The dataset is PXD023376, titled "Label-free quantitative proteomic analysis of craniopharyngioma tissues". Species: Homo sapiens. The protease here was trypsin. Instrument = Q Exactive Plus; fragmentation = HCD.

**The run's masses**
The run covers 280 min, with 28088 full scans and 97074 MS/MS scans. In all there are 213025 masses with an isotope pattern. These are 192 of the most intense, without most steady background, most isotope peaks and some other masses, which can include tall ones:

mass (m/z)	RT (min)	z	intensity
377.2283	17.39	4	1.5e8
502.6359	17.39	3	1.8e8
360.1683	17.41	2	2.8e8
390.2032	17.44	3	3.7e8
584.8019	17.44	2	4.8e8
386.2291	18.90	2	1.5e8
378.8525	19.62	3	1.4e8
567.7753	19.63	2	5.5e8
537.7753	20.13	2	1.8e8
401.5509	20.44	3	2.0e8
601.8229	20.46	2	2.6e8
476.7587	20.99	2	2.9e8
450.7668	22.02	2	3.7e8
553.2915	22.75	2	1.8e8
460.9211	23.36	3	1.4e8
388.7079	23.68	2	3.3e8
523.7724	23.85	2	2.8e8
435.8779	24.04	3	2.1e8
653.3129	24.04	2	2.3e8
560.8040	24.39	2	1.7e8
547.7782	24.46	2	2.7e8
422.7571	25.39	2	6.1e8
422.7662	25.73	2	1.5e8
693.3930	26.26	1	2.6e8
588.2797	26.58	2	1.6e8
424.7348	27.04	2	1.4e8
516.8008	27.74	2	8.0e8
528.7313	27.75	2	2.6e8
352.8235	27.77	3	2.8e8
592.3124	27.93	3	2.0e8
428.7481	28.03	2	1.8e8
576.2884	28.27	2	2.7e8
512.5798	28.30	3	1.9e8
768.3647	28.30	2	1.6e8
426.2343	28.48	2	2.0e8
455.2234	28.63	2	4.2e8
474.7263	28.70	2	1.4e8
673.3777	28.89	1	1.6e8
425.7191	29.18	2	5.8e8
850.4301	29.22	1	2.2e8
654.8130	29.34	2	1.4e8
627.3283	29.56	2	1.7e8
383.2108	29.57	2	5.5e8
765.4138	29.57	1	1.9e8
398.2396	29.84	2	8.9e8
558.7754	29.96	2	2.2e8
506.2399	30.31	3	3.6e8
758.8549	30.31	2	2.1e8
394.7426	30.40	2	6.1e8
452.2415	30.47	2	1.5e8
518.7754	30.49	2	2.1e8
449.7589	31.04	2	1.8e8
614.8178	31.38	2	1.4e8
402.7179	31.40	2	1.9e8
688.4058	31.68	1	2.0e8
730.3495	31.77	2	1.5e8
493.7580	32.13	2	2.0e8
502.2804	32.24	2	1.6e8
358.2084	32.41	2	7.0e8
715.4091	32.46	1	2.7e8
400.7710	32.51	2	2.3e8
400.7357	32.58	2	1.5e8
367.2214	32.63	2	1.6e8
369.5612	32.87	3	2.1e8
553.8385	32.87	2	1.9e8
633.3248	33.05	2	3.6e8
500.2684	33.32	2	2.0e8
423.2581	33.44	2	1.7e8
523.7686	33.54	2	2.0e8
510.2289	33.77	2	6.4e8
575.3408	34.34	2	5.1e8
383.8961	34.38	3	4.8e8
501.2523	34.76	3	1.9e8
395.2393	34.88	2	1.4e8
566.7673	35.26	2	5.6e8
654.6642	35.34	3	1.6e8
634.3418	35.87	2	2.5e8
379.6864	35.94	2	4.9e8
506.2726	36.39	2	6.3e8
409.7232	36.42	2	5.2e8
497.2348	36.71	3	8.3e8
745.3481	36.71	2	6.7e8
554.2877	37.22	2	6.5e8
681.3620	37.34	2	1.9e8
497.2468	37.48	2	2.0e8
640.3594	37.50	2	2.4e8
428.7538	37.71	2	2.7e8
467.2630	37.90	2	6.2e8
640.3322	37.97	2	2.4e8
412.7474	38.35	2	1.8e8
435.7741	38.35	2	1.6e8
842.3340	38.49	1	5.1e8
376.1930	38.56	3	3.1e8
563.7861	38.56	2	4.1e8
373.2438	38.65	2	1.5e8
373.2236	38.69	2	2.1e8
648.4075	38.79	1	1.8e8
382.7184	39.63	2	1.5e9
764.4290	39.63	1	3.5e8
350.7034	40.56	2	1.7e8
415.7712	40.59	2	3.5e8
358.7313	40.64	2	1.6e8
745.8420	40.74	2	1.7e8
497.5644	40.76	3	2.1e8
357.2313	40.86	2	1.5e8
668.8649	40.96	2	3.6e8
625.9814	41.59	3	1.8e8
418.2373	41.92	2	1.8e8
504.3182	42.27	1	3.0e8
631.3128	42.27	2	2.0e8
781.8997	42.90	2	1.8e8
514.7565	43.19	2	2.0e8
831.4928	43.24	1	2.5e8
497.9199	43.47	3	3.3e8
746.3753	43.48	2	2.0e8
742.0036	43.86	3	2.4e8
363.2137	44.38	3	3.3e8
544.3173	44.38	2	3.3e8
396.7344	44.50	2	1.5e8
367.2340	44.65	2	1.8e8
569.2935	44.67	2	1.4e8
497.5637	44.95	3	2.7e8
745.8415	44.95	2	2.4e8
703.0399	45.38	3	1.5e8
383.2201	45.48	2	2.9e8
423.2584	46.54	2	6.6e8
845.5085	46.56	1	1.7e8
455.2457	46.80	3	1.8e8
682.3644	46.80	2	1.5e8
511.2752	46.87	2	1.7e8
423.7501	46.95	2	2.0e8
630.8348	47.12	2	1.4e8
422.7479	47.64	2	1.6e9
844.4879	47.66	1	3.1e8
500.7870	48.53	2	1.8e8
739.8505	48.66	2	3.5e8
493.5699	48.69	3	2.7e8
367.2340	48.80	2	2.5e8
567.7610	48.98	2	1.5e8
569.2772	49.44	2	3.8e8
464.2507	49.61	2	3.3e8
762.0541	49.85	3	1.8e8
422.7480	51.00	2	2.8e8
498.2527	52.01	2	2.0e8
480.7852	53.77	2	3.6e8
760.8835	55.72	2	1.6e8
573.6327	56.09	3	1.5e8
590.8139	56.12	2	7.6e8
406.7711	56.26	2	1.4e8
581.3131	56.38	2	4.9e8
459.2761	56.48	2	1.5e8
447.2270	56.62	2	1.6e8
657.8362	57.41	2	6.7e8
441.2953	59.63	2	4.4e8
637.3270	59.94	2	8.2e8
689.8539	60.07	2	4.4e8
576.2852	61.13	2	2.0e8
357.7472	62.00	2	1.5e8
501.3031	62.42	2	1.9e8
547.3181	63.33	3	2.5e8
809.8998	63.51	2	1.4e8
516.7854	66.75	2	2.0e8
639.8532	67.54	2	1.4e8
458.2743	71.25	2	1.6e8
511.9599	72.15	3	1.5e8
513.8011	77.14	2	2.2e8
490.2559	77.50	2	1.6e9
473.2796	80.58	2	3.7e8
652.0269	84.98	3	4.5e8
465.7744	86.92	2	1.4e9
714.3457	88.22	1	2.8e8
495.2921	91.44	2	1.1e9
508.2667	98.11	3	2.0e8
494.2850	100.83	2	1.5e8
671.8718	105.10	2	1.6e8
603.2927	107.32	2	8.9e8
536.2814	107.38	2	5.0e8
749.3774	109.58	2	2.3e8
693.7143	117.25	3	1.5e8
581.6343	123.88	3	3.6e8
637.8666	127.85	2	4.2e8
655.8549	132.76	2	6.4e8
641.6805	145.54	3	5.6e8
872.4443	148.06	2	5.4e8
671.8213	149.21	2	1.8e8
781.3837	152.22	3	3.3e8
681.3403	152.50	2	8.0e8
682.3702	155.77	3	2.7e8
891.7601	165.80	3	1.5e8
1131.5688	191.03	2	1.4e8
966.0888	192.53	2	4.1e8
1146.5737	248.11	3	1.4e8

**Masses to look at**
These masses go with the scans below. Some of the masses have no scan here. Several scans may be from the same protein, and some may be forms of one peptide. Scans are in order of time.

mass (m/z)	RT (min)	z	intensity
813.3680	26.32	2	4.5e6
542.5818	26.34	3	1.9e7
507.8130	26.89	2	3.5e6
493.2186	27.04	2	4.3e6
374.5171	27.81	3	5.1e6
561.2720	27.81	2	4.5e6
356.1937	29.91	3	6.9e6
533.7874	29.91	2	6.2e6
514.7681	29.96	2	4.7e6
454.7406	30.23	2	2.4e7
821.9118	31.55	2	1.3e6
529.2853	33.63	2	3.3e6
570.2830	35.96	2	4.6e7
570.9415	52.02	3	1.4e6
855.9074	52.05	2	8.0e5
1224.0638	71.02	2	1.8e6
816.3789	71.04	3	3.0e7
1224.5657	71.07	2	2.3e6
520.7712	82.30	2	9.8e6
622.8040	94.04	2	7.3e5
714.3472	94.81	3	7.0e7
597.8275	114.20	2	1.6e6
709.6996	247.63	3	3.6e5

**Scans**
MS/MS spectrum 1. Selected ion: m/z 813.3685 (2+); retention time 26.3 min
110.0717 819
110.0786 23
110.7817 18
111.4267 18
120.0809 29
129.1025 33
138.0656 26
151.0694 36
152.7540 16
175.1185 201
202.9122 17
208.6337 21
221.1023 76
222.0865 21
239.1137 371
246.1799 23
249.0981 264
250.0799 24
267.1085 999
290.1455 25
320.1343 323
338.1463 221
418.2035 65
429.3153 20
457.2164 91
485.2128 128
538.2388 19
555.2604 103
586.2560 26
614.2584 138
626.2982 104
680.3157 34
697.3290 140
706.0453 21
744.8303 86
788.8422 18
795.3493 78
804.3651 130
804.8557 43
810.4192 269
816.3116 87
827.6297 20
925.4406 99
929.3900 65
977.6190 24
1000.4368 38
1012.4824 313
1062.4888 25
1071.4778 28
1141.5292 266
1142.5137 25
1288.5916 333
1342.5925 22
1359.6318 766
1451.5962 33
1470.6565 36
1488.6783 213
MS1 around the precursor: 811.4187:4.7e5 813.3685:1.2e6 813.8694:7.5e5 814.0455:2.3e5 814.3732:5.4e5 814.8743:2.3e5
Candidates, best first:
#1 HEAFESDLAAHQDR: confident, 99%
From: Alpha-actinin-4 (ACTN4, O43707) (or a close relative)
Fragment assignments: 110.0717 (H immonium) | 120.0809 (F immonium) | 175.1185 (y1) | 239.1137 (a2) | 249.0981 (b2-H2O) | 267.1085 (b2) | 290.1455 (y2) | 320.1343 (b3-H2O) | 338.1463 (b3) | 418.2035 (y3) | 457.2164 (a4) | 485.2128 (b4) | 538.2388 (y4-NH3) | 555.2604 (y4) | 614.2584 (b5) | 626.2982 (y5) | 680.3157 (y12++) | 697.3290 (y6) | 744.8303 (y13++) | 804.3651 (precursor-H2O++) | 804.8557 (precursor-NH3++) | 810.4192 (y7) | 816.3116 (b7) | 925.4406 (y8) | 929.3900 (b8) | 1000.4368 (b9) | 1012.4824 (y9) | 1071.4778 (b10) | 1141.5292 (y10) | 1288.5916 (y11) | 1342.5925 (y12-NH3) | 1359.6318 (y12) | 1451.5962 (b13) | 1470.6565 (y13-H2O) | 1488.6783 (y13)

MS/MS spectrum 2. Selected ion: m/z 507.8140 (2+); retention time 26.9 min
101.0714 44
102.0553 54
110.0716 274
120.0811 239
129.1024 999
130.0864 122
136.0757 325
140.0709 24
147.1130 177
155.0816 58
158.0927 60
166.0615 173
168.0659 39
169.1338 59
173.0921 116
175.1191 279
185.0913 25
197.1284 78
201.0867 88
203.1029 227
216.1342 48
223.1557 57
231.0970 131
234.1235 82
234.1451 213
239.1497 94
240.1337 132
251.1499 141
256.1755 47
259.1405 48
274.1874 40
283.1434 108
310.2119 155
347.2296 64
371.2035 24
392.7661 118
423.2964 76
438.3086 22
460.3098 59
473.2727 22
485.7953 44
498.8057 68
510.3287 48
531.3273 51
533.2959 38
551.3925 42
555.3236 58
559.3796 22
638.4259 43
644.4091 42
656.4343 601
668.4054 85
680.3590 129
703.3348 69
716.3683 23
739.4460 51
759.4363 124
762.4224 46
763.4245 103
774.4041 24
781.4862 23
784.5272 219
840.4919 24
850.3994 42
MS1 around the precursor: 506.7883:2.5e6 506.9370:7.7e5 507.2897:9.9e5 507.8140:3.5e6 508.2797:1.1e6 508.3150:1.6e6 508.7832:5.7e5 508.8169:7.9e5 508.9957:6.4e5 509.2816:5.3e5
Candidates, best first:
#1 TEKPVLLSK: confident, 99%
From: Hypoxia up-regulated protein 1 (HYOU1, Q9Y4L1)
Fragment assignments: 102.0553 (E immonium) | 129.1024 (y1-H2O) | 130.0864 (y1-NH3) | 147.1130 (y1) | 203.1029 (a2) | 216.1342 (y2-H2O) | 231.0970 (b2) | 234.1451 (y2) | 310.2119 (int(PVL)) | 347.2296 (y3) | 392.7661 (y7++) | 423.2964 (int(PVLL)) | 438.3086 (int(KPVL)) | 460.3098 (y4) | 498.8057 (precursor-H2O++) | 510.3287 (int(PVLLS)) | 555.3236 (b5) | 559.3796 (y5) | 638.4259 (y6-H2O) | 656.4343 (y6) | 668.4054 (b6) | 781.4862 (b7) | 784.5272 (y7)

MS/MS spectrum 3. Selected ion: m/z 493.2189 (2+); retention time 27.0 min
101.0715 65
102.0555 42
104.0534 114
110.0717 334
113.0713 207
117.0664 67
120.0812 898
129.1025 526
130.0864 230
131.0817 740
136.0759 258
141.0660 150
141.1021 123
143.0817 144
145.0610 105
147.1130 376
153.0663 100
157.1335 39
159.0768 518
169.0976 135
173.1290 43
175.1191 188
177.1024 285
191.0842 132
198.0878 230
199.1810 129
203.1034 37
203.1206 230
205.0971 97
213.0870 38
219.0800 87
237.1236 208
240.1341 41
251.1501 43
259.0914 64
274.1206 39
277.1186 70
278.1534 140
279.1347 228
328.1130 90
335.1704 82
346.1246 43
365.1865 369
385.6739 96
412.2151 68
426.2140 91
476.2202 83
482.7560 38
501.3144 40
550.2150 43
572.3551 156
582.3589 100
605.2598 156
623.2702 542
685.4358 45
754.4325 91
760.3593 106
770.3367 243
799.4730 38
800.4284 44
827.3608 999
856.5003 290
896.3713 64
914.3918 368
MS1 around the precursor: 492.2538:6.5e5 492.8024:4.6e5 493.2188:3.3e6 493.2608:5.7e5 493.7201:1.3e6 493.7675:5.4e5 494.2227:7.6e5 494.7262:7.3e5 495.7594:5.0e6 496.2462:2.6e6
Candidates, best first:
#1 ASGFEESMK: confident, 99%
From: Pre-mRNA-processing-splicing factor 8 (PRPF8, Q6P2Q9)
Fragment assignments: 102.0555 (E immonium) | 104.0534 (M immonium) | 117.0664 (int(SG-CO)) | 120.0812 (F immonium) | 129.1025 (y1-H2O) | 130.0864 (y1-NH3) | 131.0817 (a2) | 141.0660 (b2-H2O) | 145.0610 (int(SG)) | 147.1130 (y1) | 159.0768 (b2) | 177.1024 (int(GF-CO)) | 191.0842 (int(SM-CO)) | 198.0878 (b3-H2O) | 205.0971 (int(GF)) | 219.0800 (int(SM)) | 259.0914 (int(EE)) | 277.1186 (int(FE)) | 278.1534 (y2) | 328.1130 (int(EES-H2O)) | 346.1246 (int(EES)) | 365.1865 (y3) | 385.6739 (y6++) | 476.2202 (y4-H2O) | 605.2598 (y5-H2O) | 623.2702 (y5) | 770.3367 (y6) | 827.3608 (y7) | 914.3918 (y8)

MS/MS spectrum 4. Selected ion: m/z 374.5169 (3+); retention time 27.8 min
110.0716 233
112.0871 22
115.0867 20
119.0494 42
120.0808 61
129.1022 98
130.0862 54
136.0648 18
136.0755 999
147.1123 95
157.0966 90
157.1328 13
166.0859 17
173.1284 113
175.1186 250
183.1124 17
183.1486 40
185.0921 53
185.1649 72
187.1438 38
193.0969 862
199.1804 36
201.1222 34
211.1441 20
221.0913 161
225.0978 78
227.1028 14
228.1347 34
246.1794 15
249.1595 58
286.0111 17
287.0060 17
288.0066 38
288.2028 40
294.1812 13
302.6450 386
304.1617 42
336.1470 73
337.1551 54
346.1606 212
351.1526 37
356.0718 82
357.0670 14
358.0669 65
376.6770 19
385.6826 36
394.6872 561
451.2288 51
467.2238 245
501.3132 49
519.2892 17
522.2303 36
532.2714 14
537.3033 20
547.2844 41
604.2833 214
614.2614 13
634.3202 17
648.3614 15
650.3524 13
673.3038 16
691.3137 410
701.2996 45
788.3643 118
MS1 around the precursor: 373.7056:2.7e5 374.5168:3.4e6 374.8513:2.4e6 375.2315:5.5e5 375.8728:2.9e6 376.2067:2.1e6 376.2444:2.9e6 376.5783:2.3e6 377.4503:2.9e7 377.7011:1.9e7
Candidates, best first:
#1 GYLPSHYER: confident, 99%
From: Pre-mRNA-processing-splicing factor 8 (PRPF8, Q6P2Q9)
Fragment assignments: 110.0716 (H immonium) | 112.0871 (R-NH3 immonium) | 136.0755 (Y immonium) | 157.0966 (int(PS-CO)) | 175.1186 (y1) | 183.1486 (int(LP-CO)) | 185.0921 (int(PS)) | 193.0969 (a2) | 211.1441 (int(LP)) | 221.0913 (b2) | 225.0978 (int(SH)) | 302.6450 (y4++) | 304.1617 (y2) | 337.1551 (y5-H2O++) | 346.1606 (y5++) | 385.6826 (y6-H2O++) | 394.6872 (y6++) | 451.2288 (y7++) | 467.2238 (y3) | 604.2833 (y4) | 673.3038 (y5-H2O) | 691.3137 (y5) | 788.3643 (y6)

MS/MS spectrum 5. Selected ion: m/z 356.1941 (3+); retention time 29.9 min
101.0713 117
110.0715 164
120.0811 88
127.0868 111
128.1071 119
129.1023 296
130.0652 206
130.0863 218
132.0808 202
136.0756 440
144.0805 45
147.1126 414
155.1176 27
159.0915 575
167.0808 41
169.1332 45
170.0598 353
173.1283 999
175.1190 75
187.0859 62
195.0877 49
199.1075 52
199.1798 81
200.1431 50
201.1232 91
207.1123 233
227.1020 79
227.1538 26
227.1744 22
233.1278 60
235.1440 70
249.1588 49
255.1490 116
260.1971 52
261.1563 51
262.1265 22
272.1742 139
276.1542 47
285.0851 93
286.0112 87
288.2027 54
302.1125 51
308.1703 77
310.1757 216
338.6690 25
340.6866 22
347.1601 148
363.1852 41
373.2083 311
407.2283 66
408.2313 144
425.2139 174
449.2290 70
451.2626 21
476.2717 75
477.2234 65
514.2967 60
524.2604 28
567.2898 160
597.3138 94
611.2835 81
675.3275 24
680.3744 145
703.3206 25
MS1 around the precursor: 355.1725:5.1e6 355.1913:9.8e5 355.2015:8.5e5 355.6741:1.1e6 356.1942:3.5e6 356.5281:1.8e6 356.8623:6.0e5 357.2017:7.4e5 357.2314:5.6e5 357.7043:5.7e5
Candidates, best first:
#1 TVWLGHPEK: confident, 99%
From: Probable phospholipid-transporting ATPase IIA (ATP9A, O75110)
Fragment assignments: 110.0715 (H immonium) | 129.1023 (y1-H2O) | 130.0863 (y1-NH3) | 147.1126 (y1) | 159.0915 (W immonium) | 173.1283 (a2) | 195.0877 (int(GH)) | 199.1075 (int(PE-CO)) | 201.1232 (b2) | 227.1020 (int(PE)) | 276.1542 (y2) | 308.1703 (int(LGH)) | 340.6866 (y6++) | 373.2083 (y3) | 425.2139 (y7-NH3++) | 567.2898 (y5) | 680.3744 (y6)

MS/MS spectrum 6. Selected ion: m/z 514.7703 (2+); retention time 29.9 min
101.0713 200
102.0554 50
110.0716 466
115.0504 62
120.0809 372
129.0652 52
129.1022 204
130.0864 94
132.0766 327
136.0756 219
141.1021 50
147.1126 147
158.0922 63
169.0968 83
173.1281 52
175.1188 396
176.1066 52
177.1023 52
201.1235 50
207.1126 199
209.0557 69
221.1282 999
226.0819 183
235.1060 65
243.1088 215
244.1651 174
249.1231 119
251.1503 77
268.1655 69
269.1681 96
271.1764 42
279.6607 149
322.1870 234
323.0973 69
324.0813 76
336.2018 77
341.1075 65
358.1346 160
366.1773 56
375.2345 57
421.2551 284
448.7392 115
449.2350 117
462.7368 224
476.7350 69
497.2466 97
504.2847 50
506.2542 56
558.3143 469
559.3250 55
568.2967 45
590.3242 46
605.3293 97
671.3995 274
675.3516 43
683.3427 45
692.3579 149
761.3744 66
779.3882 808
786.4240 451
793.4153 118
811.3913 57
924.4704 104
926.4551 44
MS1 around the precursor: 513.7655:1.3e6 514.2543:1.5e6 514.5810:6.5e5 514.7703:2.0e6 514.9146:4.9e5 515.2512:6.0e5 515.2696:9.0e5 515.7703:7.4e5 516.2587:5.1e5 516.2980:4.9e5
Candidates, best first:
#1 NQDIHVFR: fairly confident, 90%
From: Probable phospholipid-transporting ATPase IIA (ATP9A, O75110)
Fragment assignments: 101.0713 (Q immonium) | 110.0716 (H immonium) | 120.0809 (F immonium) | 158.0922 (y1-NH3) | 175.1188 (y1) | 226.0819 (b2-NH3) | 243.1088 (b2) | 251.1503 (int(IH)) | 279.6607 (y4++) | 322.1870 (y2) | 336.2018 (y5++) | 341.1075 (b3-NH3) | 358.1346 (b3) | 366.1773 (int(DIH)) | 421.2551 (y3) | 448.7392 (y7-H2O++) | 449.2350 (y7-NH3++) | 506.2542 (precursor-NH3++) | 558.3143 (y4) | 671.3995 (y5) | 786.4240 (y6)

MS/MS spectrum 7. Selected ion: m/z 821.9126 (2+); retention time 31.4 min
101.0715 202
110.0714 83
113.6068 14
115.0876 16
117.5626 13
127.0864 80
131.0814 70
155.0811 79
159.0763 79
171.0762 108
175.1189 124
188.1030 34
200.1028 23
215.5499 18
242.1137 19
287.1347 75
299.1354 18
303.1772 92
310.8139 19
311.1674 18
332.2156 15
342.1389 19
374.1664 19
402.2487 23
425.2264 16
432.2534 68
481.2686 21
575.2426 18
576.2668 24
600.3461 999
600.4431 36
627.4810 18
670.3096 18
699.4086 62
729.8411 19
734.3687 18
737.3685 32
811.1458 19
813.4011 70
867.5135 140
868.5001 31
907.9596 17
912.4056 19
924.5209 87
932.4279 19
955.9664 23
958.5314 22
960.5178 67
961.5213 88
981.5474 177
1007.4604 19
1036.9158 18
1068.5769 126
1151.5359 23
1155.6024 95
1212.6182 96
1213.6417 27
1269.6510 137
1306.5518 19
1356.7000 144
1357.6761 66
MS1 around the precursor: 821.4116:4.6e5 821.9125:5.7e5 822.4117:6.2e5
Candidates, best first:
#1 SAQSGGSSGGPAVPTVQR: confident, 99%
From: Staphylococcal nuclease domain-containing protein 1 (SND1, Q7KZF4)
Fragment assignments: 101.0715 (Q immonium) | 127.0864 (int(GP-CO)) | 131.0814 (a2) | 155.0811 (int(GP)) | 159.0763 (b2) | 175.1189 (y1) | 200.1028 (int(AQ)) | 287.1347 (b3) | 299.1354 (int(SGGP)) | 303.1772 (y2) | 374.1664 (b4) | 402.2487 (y3) | 575.2426 (b7) | 600.3461 (y5) | 699.4086 (y6) | 734.3687 (y16-NH3++) | 813.4011 (precursor-NH3++) | 867.5135 (y8) | 924.5209 (y9) | 981.5474 (y10) | 1068.5769 (y11) | 1155.6024 (y12) | 1212.6182 (y13) | 1269.6510 (y14) | 1356.7000 (y15)

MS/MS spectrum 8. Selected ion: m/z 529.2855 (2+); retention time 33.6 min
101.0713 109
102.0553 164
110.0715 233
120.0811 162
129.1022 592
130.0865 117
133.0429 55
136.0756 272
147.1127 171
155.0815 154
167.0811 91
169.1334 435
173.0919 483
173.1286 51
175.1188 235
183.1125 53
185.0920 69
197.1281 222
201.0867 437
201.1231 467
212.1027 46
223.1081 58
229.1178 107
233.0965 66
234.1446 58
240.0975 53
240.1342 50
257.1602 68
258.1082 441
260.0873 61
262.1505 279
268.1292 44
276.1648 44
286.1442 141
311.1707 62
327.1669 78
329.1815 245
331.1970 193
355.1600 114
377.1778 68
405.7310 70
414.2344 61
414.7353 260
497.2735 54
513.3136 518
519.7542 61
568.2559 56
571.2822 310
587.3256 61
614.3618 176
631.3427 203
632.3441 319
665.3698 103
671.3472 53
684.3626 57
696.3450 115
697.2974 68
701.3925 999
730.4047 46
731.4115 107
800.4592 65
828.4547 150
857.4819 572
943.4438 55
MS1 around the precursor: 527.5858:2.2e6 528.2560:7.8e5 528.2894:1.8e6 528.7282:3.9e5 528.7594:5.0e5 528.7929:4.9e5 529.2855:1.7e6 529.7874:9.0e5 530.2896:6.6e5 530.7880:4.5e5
Candidates, best first:
#1 AEGVSTPLAGR: confident, 99%
From: Protein PML (PML, P29590)
Fragment assignments: 102.0553 (E immonium) | 173.0919 (a2) | 175.1188 (y1) | 201.0867 (b2) | 240.0975 (b3-H2O) | 257.1602 (y5++) | 258.1082 (b3) | 513.3136 (y5) | 614.3618 (y6) | 684.3626 (y7-NH3) | 701.3925 (y7) | 800.4592 (y8) | 857.4819 (y9)

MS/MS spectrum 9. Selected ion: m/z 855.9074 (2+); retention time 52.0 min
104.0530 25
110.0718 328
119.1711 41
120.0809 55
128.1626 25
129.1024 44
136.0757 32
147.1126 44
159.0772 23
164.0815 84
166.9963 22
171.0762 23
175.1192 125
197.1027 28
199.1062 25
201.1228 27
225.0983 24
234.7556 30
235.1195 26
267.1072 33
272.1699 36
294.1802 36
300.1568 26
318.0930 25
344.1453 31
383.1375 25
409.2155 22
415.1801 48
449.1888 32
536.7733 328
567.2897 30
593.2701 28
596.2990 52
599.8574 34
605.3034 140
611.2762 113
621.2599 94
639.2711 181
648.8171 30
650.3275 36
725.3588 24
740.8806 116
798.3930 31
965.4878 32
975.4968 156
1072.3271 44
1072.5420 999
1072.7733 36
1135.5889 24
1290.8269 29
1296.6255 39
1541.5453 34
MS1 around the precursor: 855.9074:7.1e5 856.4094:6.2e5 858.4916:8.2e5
Candidates, best first:
#1 N[Deamidated]DIASHPPVEGSYAPR: confident, 99%
From: Staphylococcal nuclease domain-containing protein 1 (SND1, Q7KZF4)
Fragment assignments: 110.0718 (H immonium) | 136.0757 (Y immonium) | 159.0772 (int(AS)) | 175.1192 (y1) | 197.1027 (int(SH-CO)) | 225.0983 (int(SH)) | 235.1195 (int(HP)) | 272.1699 (y2) | 294.1802 (int(PPV)) | 300.1568 (int(DIA)) | 344.1453 (b3) | 409.2155 (int(IASH)) | 415.1801 (b4) | 536.7733 (y10++) | 596.2990 (y11-H2O++) | 605.3034 (y11++) | 611.2762 (a6) | 621.2599 (b6-H2O) | 639.2711 (b6) | 648.8171 (y12++) | 650.3275 (y6) | 740.8806 (y14++) | 798.3930 (y15++) | 975.4968 (y9) | 1072.5420 (y10) | 1296.6255 (y12)

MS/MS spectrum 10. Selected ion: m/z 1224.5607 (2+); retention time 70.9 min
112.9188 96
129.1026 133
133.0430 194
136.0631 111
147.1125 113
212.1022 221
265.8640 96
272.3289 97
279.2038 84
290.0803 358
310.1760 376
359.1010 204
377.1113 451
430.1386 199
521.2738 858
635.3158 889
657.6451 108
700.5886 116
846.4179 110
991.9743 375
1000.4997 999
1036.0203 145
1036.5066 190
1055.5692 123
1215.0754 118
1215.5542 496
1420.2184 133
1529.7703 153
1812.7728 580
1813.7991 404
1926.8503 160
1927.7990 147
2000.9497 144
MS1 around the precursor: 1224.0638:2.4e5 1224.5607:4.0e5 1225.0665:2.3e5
Candidates, best first:
#1 C[Carbamidomethyl]ESAPGC[Carbamidomethyl]GVWQRPVIDNPNYK at M+1: leaning, 80%
#2 C[Carbamidomethyl]ESAPGC[Carbamidomethyl]GVWQ[Deamidated]RPVIDNPNYK: doubtful, 5%
#3 anything else: doubtful, 15%
The 1 Da shift has two readings: isotope or deamidation.
From: Calnexin (CANX, P27824)
Fragment assignments, taking the likeliest candidate: 129.1026 (y1-H2O) | 133.0430 (a1) | 147.1125 (y1) | 212.1022 (int(NP)) | 290.0803 (b2) | 310.1760 (y2) | 359.1010 (b3-H2O) | 377.1113 (b3) | 430.1386 (b4-H2O) | 521.2738 (y4) | 635.3158 (y5) | 991.9743 (y17-NH3++) | 1000.4997 (y17++) | 1036.0203 (y18++) | 1215.0754 (precursor-H2O++) | 1215.5542 (precursor-NH3++) | 1529.7703 (y12) | 1926.8503 (b17)

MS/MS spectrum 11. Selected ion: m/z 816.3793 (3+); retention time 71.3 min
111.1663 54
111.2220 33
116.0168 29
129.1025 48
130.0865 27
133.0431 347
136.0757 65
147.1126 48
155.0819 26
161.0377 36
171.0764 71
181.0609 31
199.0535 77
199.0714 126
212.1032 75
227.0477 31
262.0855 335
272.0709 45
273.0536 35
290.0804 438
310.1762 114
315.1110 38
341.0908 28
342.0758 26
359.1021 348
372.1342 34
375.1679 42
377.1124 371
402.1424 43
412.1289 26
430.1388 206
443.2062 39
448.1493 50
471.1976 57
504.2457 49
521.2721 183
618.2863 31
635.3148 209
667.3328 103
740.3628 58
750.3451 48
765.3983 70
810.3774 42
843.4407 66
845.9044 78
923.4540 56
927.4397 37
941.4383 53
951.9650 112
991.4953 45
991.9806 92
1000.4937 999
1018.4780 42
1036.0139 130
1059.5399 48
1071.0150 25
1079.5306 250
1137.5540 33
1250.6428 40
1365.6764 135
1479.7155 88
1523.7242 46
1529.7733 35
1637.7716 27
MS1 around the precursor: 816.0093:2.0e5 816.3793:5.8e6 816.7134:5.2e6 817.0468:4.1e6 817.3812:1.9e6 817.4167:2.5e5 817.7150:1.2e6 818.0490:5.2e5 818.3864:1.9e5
Candidates, best first:
#1 C[Carbamidomethyl]ESAPGC[Carbamidomethyl]GVWQRPVIDNPNYK: confident, 99%
From: Calnexin (CANX, P27824)
Fragment assignments: 129.1025 (y1-H2O) | 130.0865 (y1-NH3) | 133.0431 (a1) | 136.0757 (Y immonium) | 147.1126 (y1) | 155.0819 (int(PG)) | 212.1032 (int(NP)) | 262.0855 (a2) | 272.0709 (b2-H2O) | 290.0804 (b2) | 310.1762 (y2) | 315.1110 (int(PGC[Carbamidomethyl])) | 359.1021 (b3-H2O) | 372.1342 (int(PGC[Carbamidomethyl]G)) | 375.1679 (int(PNY)) | 377.1124 (b3) | 430.1388 (b4-H2O) | 448.1493 (b4) | 504.2457 (y4-NH3) | 521.2721 (y4) | 618.2863 (y5-NH3) | 635.3148 (y5) | 750.3451 (y6) | 765.3983 (y12++) | 810.3774 (precursor-H2O+++) | 843.4407 (y14++) | 923.4540 (y15++) | 951.9650 (y16++) | 991.4953 (y17-H2O++) | 991.9806 (y17-NH3++) | 1000.4937 (y17++) | 1036.0139 (y18++) | 1059.5399 (y9) | 1071.0150 (y19-NH3++) | 1079.5306 (y19++) | 1529.7733 (y12)

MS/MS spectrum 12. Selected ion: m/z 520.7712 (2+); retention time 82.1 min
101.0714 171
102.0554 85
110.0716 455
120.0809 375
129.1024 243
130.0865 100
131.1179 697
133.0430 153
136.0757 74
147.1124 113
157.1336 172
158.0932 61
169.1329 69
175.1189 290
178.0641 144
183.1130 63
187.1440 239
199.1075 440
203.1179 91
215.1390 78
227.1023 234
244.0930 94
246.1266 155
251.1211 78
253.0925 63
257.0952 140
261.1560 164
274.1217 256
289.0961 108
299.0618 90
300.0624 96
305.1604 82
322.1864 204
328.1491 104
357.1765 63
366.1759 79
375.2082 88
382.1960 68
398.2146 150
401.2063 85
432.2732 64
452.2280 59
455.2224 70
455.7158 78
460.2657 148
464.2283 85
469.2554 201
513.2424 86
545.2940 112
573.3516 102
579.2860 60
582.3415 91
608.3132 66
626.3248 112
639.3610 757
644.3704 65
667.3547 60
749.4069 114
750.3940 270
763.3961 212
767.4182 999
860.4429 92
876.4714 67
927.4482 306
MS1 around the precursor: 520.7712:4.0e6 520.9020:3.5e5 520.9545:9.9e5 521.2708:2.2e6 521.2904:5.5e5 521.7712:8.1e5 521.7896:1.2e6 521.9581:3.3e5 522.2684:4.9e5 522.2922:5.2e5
Candidates, best first:
#1 LC[Carbamidomethyl]QGLFFR: confident, 99%
From: Hypoxia up-regulated protein 1 (HYOU1, Q9Y4L1)
Fragment assignments: 101.0714 (Q immonium) | 120.0809 (F immonium) | 133.0430 (C(cam) immonium) | 158.0932 (y1-NH3) | 175.1189 (y1) | 246.1266 (a2) | 274.1217 (b2) | 305.1604 (y2-NH3) | 322.1864 (y2) | 452.2280 (y3-NH3) | 455.7158 (y7-NH3++) | 464.2283 (y7++) | 469.2554 (y3) | 582.3415 (y4) | 639.3610 (y5) | 750.3940 (y6-NH3) | 767.4182 (y6) | 927.4482 (y7)

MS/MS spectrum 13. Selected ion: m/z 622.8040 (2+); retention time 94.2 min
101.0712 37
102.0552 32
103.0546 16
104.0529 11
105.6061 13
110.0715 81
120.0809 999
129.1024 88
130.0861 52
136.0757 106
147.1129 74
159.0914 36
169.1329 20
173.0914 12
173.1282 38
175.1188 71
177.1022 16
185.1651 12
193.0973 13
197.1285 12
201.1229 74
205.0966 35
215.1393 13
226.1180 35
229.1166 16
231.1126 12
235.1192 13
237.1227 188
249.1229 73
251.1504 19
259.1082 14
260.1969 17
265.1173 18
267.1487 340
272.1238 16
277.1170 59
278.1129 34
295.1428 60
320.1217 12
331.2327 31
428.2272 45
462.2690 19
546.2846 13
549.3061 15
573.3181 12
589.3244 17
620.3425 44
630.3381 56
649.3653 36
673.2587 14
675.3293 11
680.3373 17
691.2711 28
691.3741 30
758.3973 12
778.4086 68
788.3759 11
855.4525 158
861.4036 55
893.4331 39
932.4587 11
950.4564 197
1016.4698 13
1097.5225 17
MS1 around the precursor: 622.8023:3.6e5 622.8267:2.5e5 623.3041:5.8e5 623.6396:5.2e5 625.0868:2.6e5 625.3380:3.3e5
Candidates, best first:
#1 FFGDSAASMAIK: confident, 99%
From: Hypoxia up-regulated protein 1 (HYOU1, Q9Y4L1)
Fragment assignments: 104.0529 (M immonium) | 120.0809 (F immonium) | 129.1024 (y1-H2O) | 130.0861 (y1-NH3) | 147.1129 (y1) | 177.1022 (int(FG-CO)) | 205.0966 (int(FG)) | 260.1969 (y2) | 267.1487 (a2) | 295.1428 (b2) | 320.1217 (int(FGD)) | 331.2327 (y3) | 462.2690 (y4) | 549.3061 (y5) | 620.3425 (y6) | 691.3741 (y7) | 778.4086 (y8) | 893.4331 (y9) | 932.4587 (y10-H2O) | 950.4564 (y10) | 1097.5225 (y11)

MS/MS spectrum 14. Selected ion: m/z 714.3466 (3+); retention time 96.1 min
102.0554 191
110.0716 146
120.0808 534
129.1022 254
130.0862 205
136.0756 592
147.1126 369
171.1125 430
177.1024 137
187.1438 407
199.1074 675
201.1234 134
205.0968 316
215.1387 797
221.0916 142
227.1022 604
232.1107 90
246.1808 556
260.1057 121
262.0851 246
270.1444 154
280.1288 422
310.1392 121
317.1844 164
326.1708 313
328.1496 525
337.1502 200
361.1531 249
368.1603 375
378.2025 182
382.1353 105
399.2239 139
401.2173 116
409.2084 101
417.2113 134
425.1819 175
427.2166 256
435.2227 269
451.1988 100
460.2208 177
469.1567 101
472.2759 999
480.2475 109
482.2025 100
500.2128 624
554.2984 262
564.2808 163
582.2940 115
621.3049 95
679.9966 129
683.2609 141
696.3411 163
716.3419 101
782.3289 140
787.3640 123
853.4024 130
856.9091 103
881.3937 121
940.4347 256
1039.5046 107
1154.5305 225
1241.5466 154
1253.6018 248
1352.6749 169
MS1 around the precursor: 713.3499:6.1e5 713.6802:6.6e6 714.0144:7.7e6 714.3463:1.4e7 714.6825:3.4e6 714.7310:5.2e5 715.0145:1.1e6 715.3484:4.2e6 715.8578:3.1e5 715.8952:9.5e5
Candidates, best first: unidentified

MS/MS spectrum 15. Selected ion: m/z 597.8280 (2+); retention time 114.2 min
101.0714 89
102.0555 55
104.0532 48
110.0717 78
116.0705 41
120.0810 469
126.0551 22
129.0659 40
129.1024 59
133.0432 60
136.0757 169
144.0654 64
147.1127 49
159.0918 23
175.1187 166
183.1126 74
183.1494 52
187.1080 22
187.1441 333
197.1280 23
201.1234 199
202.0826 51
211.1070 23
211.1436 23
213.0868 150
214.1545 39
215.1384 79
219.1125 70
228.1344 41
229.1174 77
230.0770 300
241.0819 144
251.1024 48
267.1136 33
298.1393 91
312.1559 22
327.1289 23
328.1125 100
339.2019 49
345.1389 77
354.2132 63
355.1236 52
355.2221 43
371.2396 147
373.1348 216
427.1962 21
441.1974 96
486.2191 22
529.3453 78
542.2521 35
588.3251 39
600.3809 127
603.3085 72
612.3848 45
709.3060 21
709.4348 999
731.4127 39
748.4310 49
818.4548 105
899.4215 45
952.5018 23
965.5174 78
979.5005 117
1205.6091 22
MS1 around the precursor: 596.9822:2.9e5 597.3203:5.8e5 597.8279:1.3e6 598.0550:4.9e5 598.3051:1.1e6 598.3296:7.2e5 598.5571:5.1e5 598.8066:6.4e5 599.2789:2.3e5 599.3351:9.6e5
Candidates, best first:
#1 [Acetyl]-TDNIPLQPVR: confident, 99%
From: Probable phospholipid-transporting ATPase IIA (ATP9A, O75110)
Fragment assignments: 101.0714 (Q immonium) | 116.0705 (a1) | 144.0654 (b1) | 175.1187 (y1) | 241.0819 (b2-H2O) | 339.2019 (int(PLQ)) | 345.1389 (a3) | 354.2132 (y3-NH3) | 355.1236 (b3-H2O) | 355.2221 (y6++) | 371.2396 (y3) | 373.1348 (b3) | 486.2191 (b4) | 612.3848 (y5) | 709.4348 (y6)

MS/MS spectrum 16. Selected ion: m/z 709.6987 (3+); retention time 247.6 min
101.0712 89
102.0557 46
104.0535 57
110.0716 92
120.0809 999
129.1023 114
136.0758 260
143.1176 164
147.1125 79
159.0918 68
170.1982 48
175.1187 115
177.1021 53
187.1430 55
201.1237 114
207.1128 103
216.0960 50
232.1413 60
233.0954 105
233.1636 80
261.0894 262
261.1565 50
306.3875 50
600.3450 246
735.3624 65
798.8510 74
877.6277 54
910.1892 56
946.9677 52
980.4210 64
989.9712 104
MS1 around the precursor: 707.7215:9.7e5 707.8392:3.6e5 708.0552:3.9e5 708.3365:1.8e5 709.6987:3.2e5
Candidates, best first: no confident match

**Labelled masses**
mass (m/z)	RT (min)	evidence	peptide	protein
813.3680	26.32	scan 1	HEAFESDLAAHQDR	ACTN4 (or a close relative)
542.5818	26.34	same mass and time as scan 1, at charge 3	HEAFESDLAAHQDR	ACTN4 (or a close relative)
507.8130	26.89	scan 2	TEKPVLLSK	HYOU1
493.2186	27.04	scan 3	ASGFEESMK	PRPF8
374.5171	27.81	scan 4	GYLPSHYER	PRPF8
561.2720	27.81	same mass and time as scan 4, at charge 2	GYLPSHYER	PRPF8
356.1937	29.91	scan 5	TVWLGHPEK	ATP9A
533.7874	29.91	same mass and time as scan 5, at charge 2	TVWLGHPEK	ATP9A
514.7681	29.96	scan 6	NQDIHVFR	ATP9A
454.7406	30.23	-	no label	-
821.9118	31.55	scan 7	SAQSGGSSGGPAVPTVQR	SND1
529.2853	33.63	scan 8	AEGVSTPLAGR	PML
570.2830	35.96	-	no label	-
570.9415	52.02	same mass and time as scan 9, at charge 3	N[Deamidated]DIASHPPVEGSYAPR	SND1
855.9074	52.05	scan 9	N[Deamidated]DIASHPPVEGSYAPR	SND1
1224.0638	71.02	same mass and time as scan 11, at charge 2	C[Carbamidomethyl]ESAPGC[Carbamidomethyl]GVWQRPVIDNPNYK	CANX
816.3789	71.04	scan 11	C[Carbamidomethyl]ESAPGC[Carbamidomethyl]GVWQRPVIDNPNYK	CANX
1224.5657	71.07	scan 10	C[Carbamidomethyl]ESAPGC[Carbamidomethyl]GVWQRPVIDNPNYK at M+1 (uncertain)	CANX
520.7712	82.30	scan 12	LC[Carbamidomethyl]QGLFFR	HYOU1
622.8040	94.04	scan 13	FFGDSAASMAIK	HYOU1
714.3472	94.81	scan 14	no label	-
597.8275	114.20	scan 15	[Acetyl]-TDNIPLQPVR	ATP9A
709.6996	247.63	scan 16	no label	-

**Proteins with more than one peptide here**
- Scans 2, 12 and 13: 3 peptides of Hypoxia up-regulated protein 1 (HYOU1, Q9Y4L1). These scans cover residues 80-91, 804-811 and 881-889 of its 999 residues.
- Scans 3 and 4: 2 peptides of Pre-mRNA-processing-splicing factor 8 (PRPF8, Q6P2Q9). These scans cover residues 1506-1514 and 2250-2258 of its 2335 residues.
- Scans 5, 6 and 15: 3 peptides of Probable phospholipid-transporting ATPase IIA (ATP9A, O75110). These scans cover residues 2-11, 40-48 and 697-704 of its 1047 residues.
- Scans 7 and 9: 2 peptides of Staphylococcal nuclease domain-containing protein 1 (SND1, Q7KZF4). These scans cover residues 4-21 and 716-731 of its 910 residues.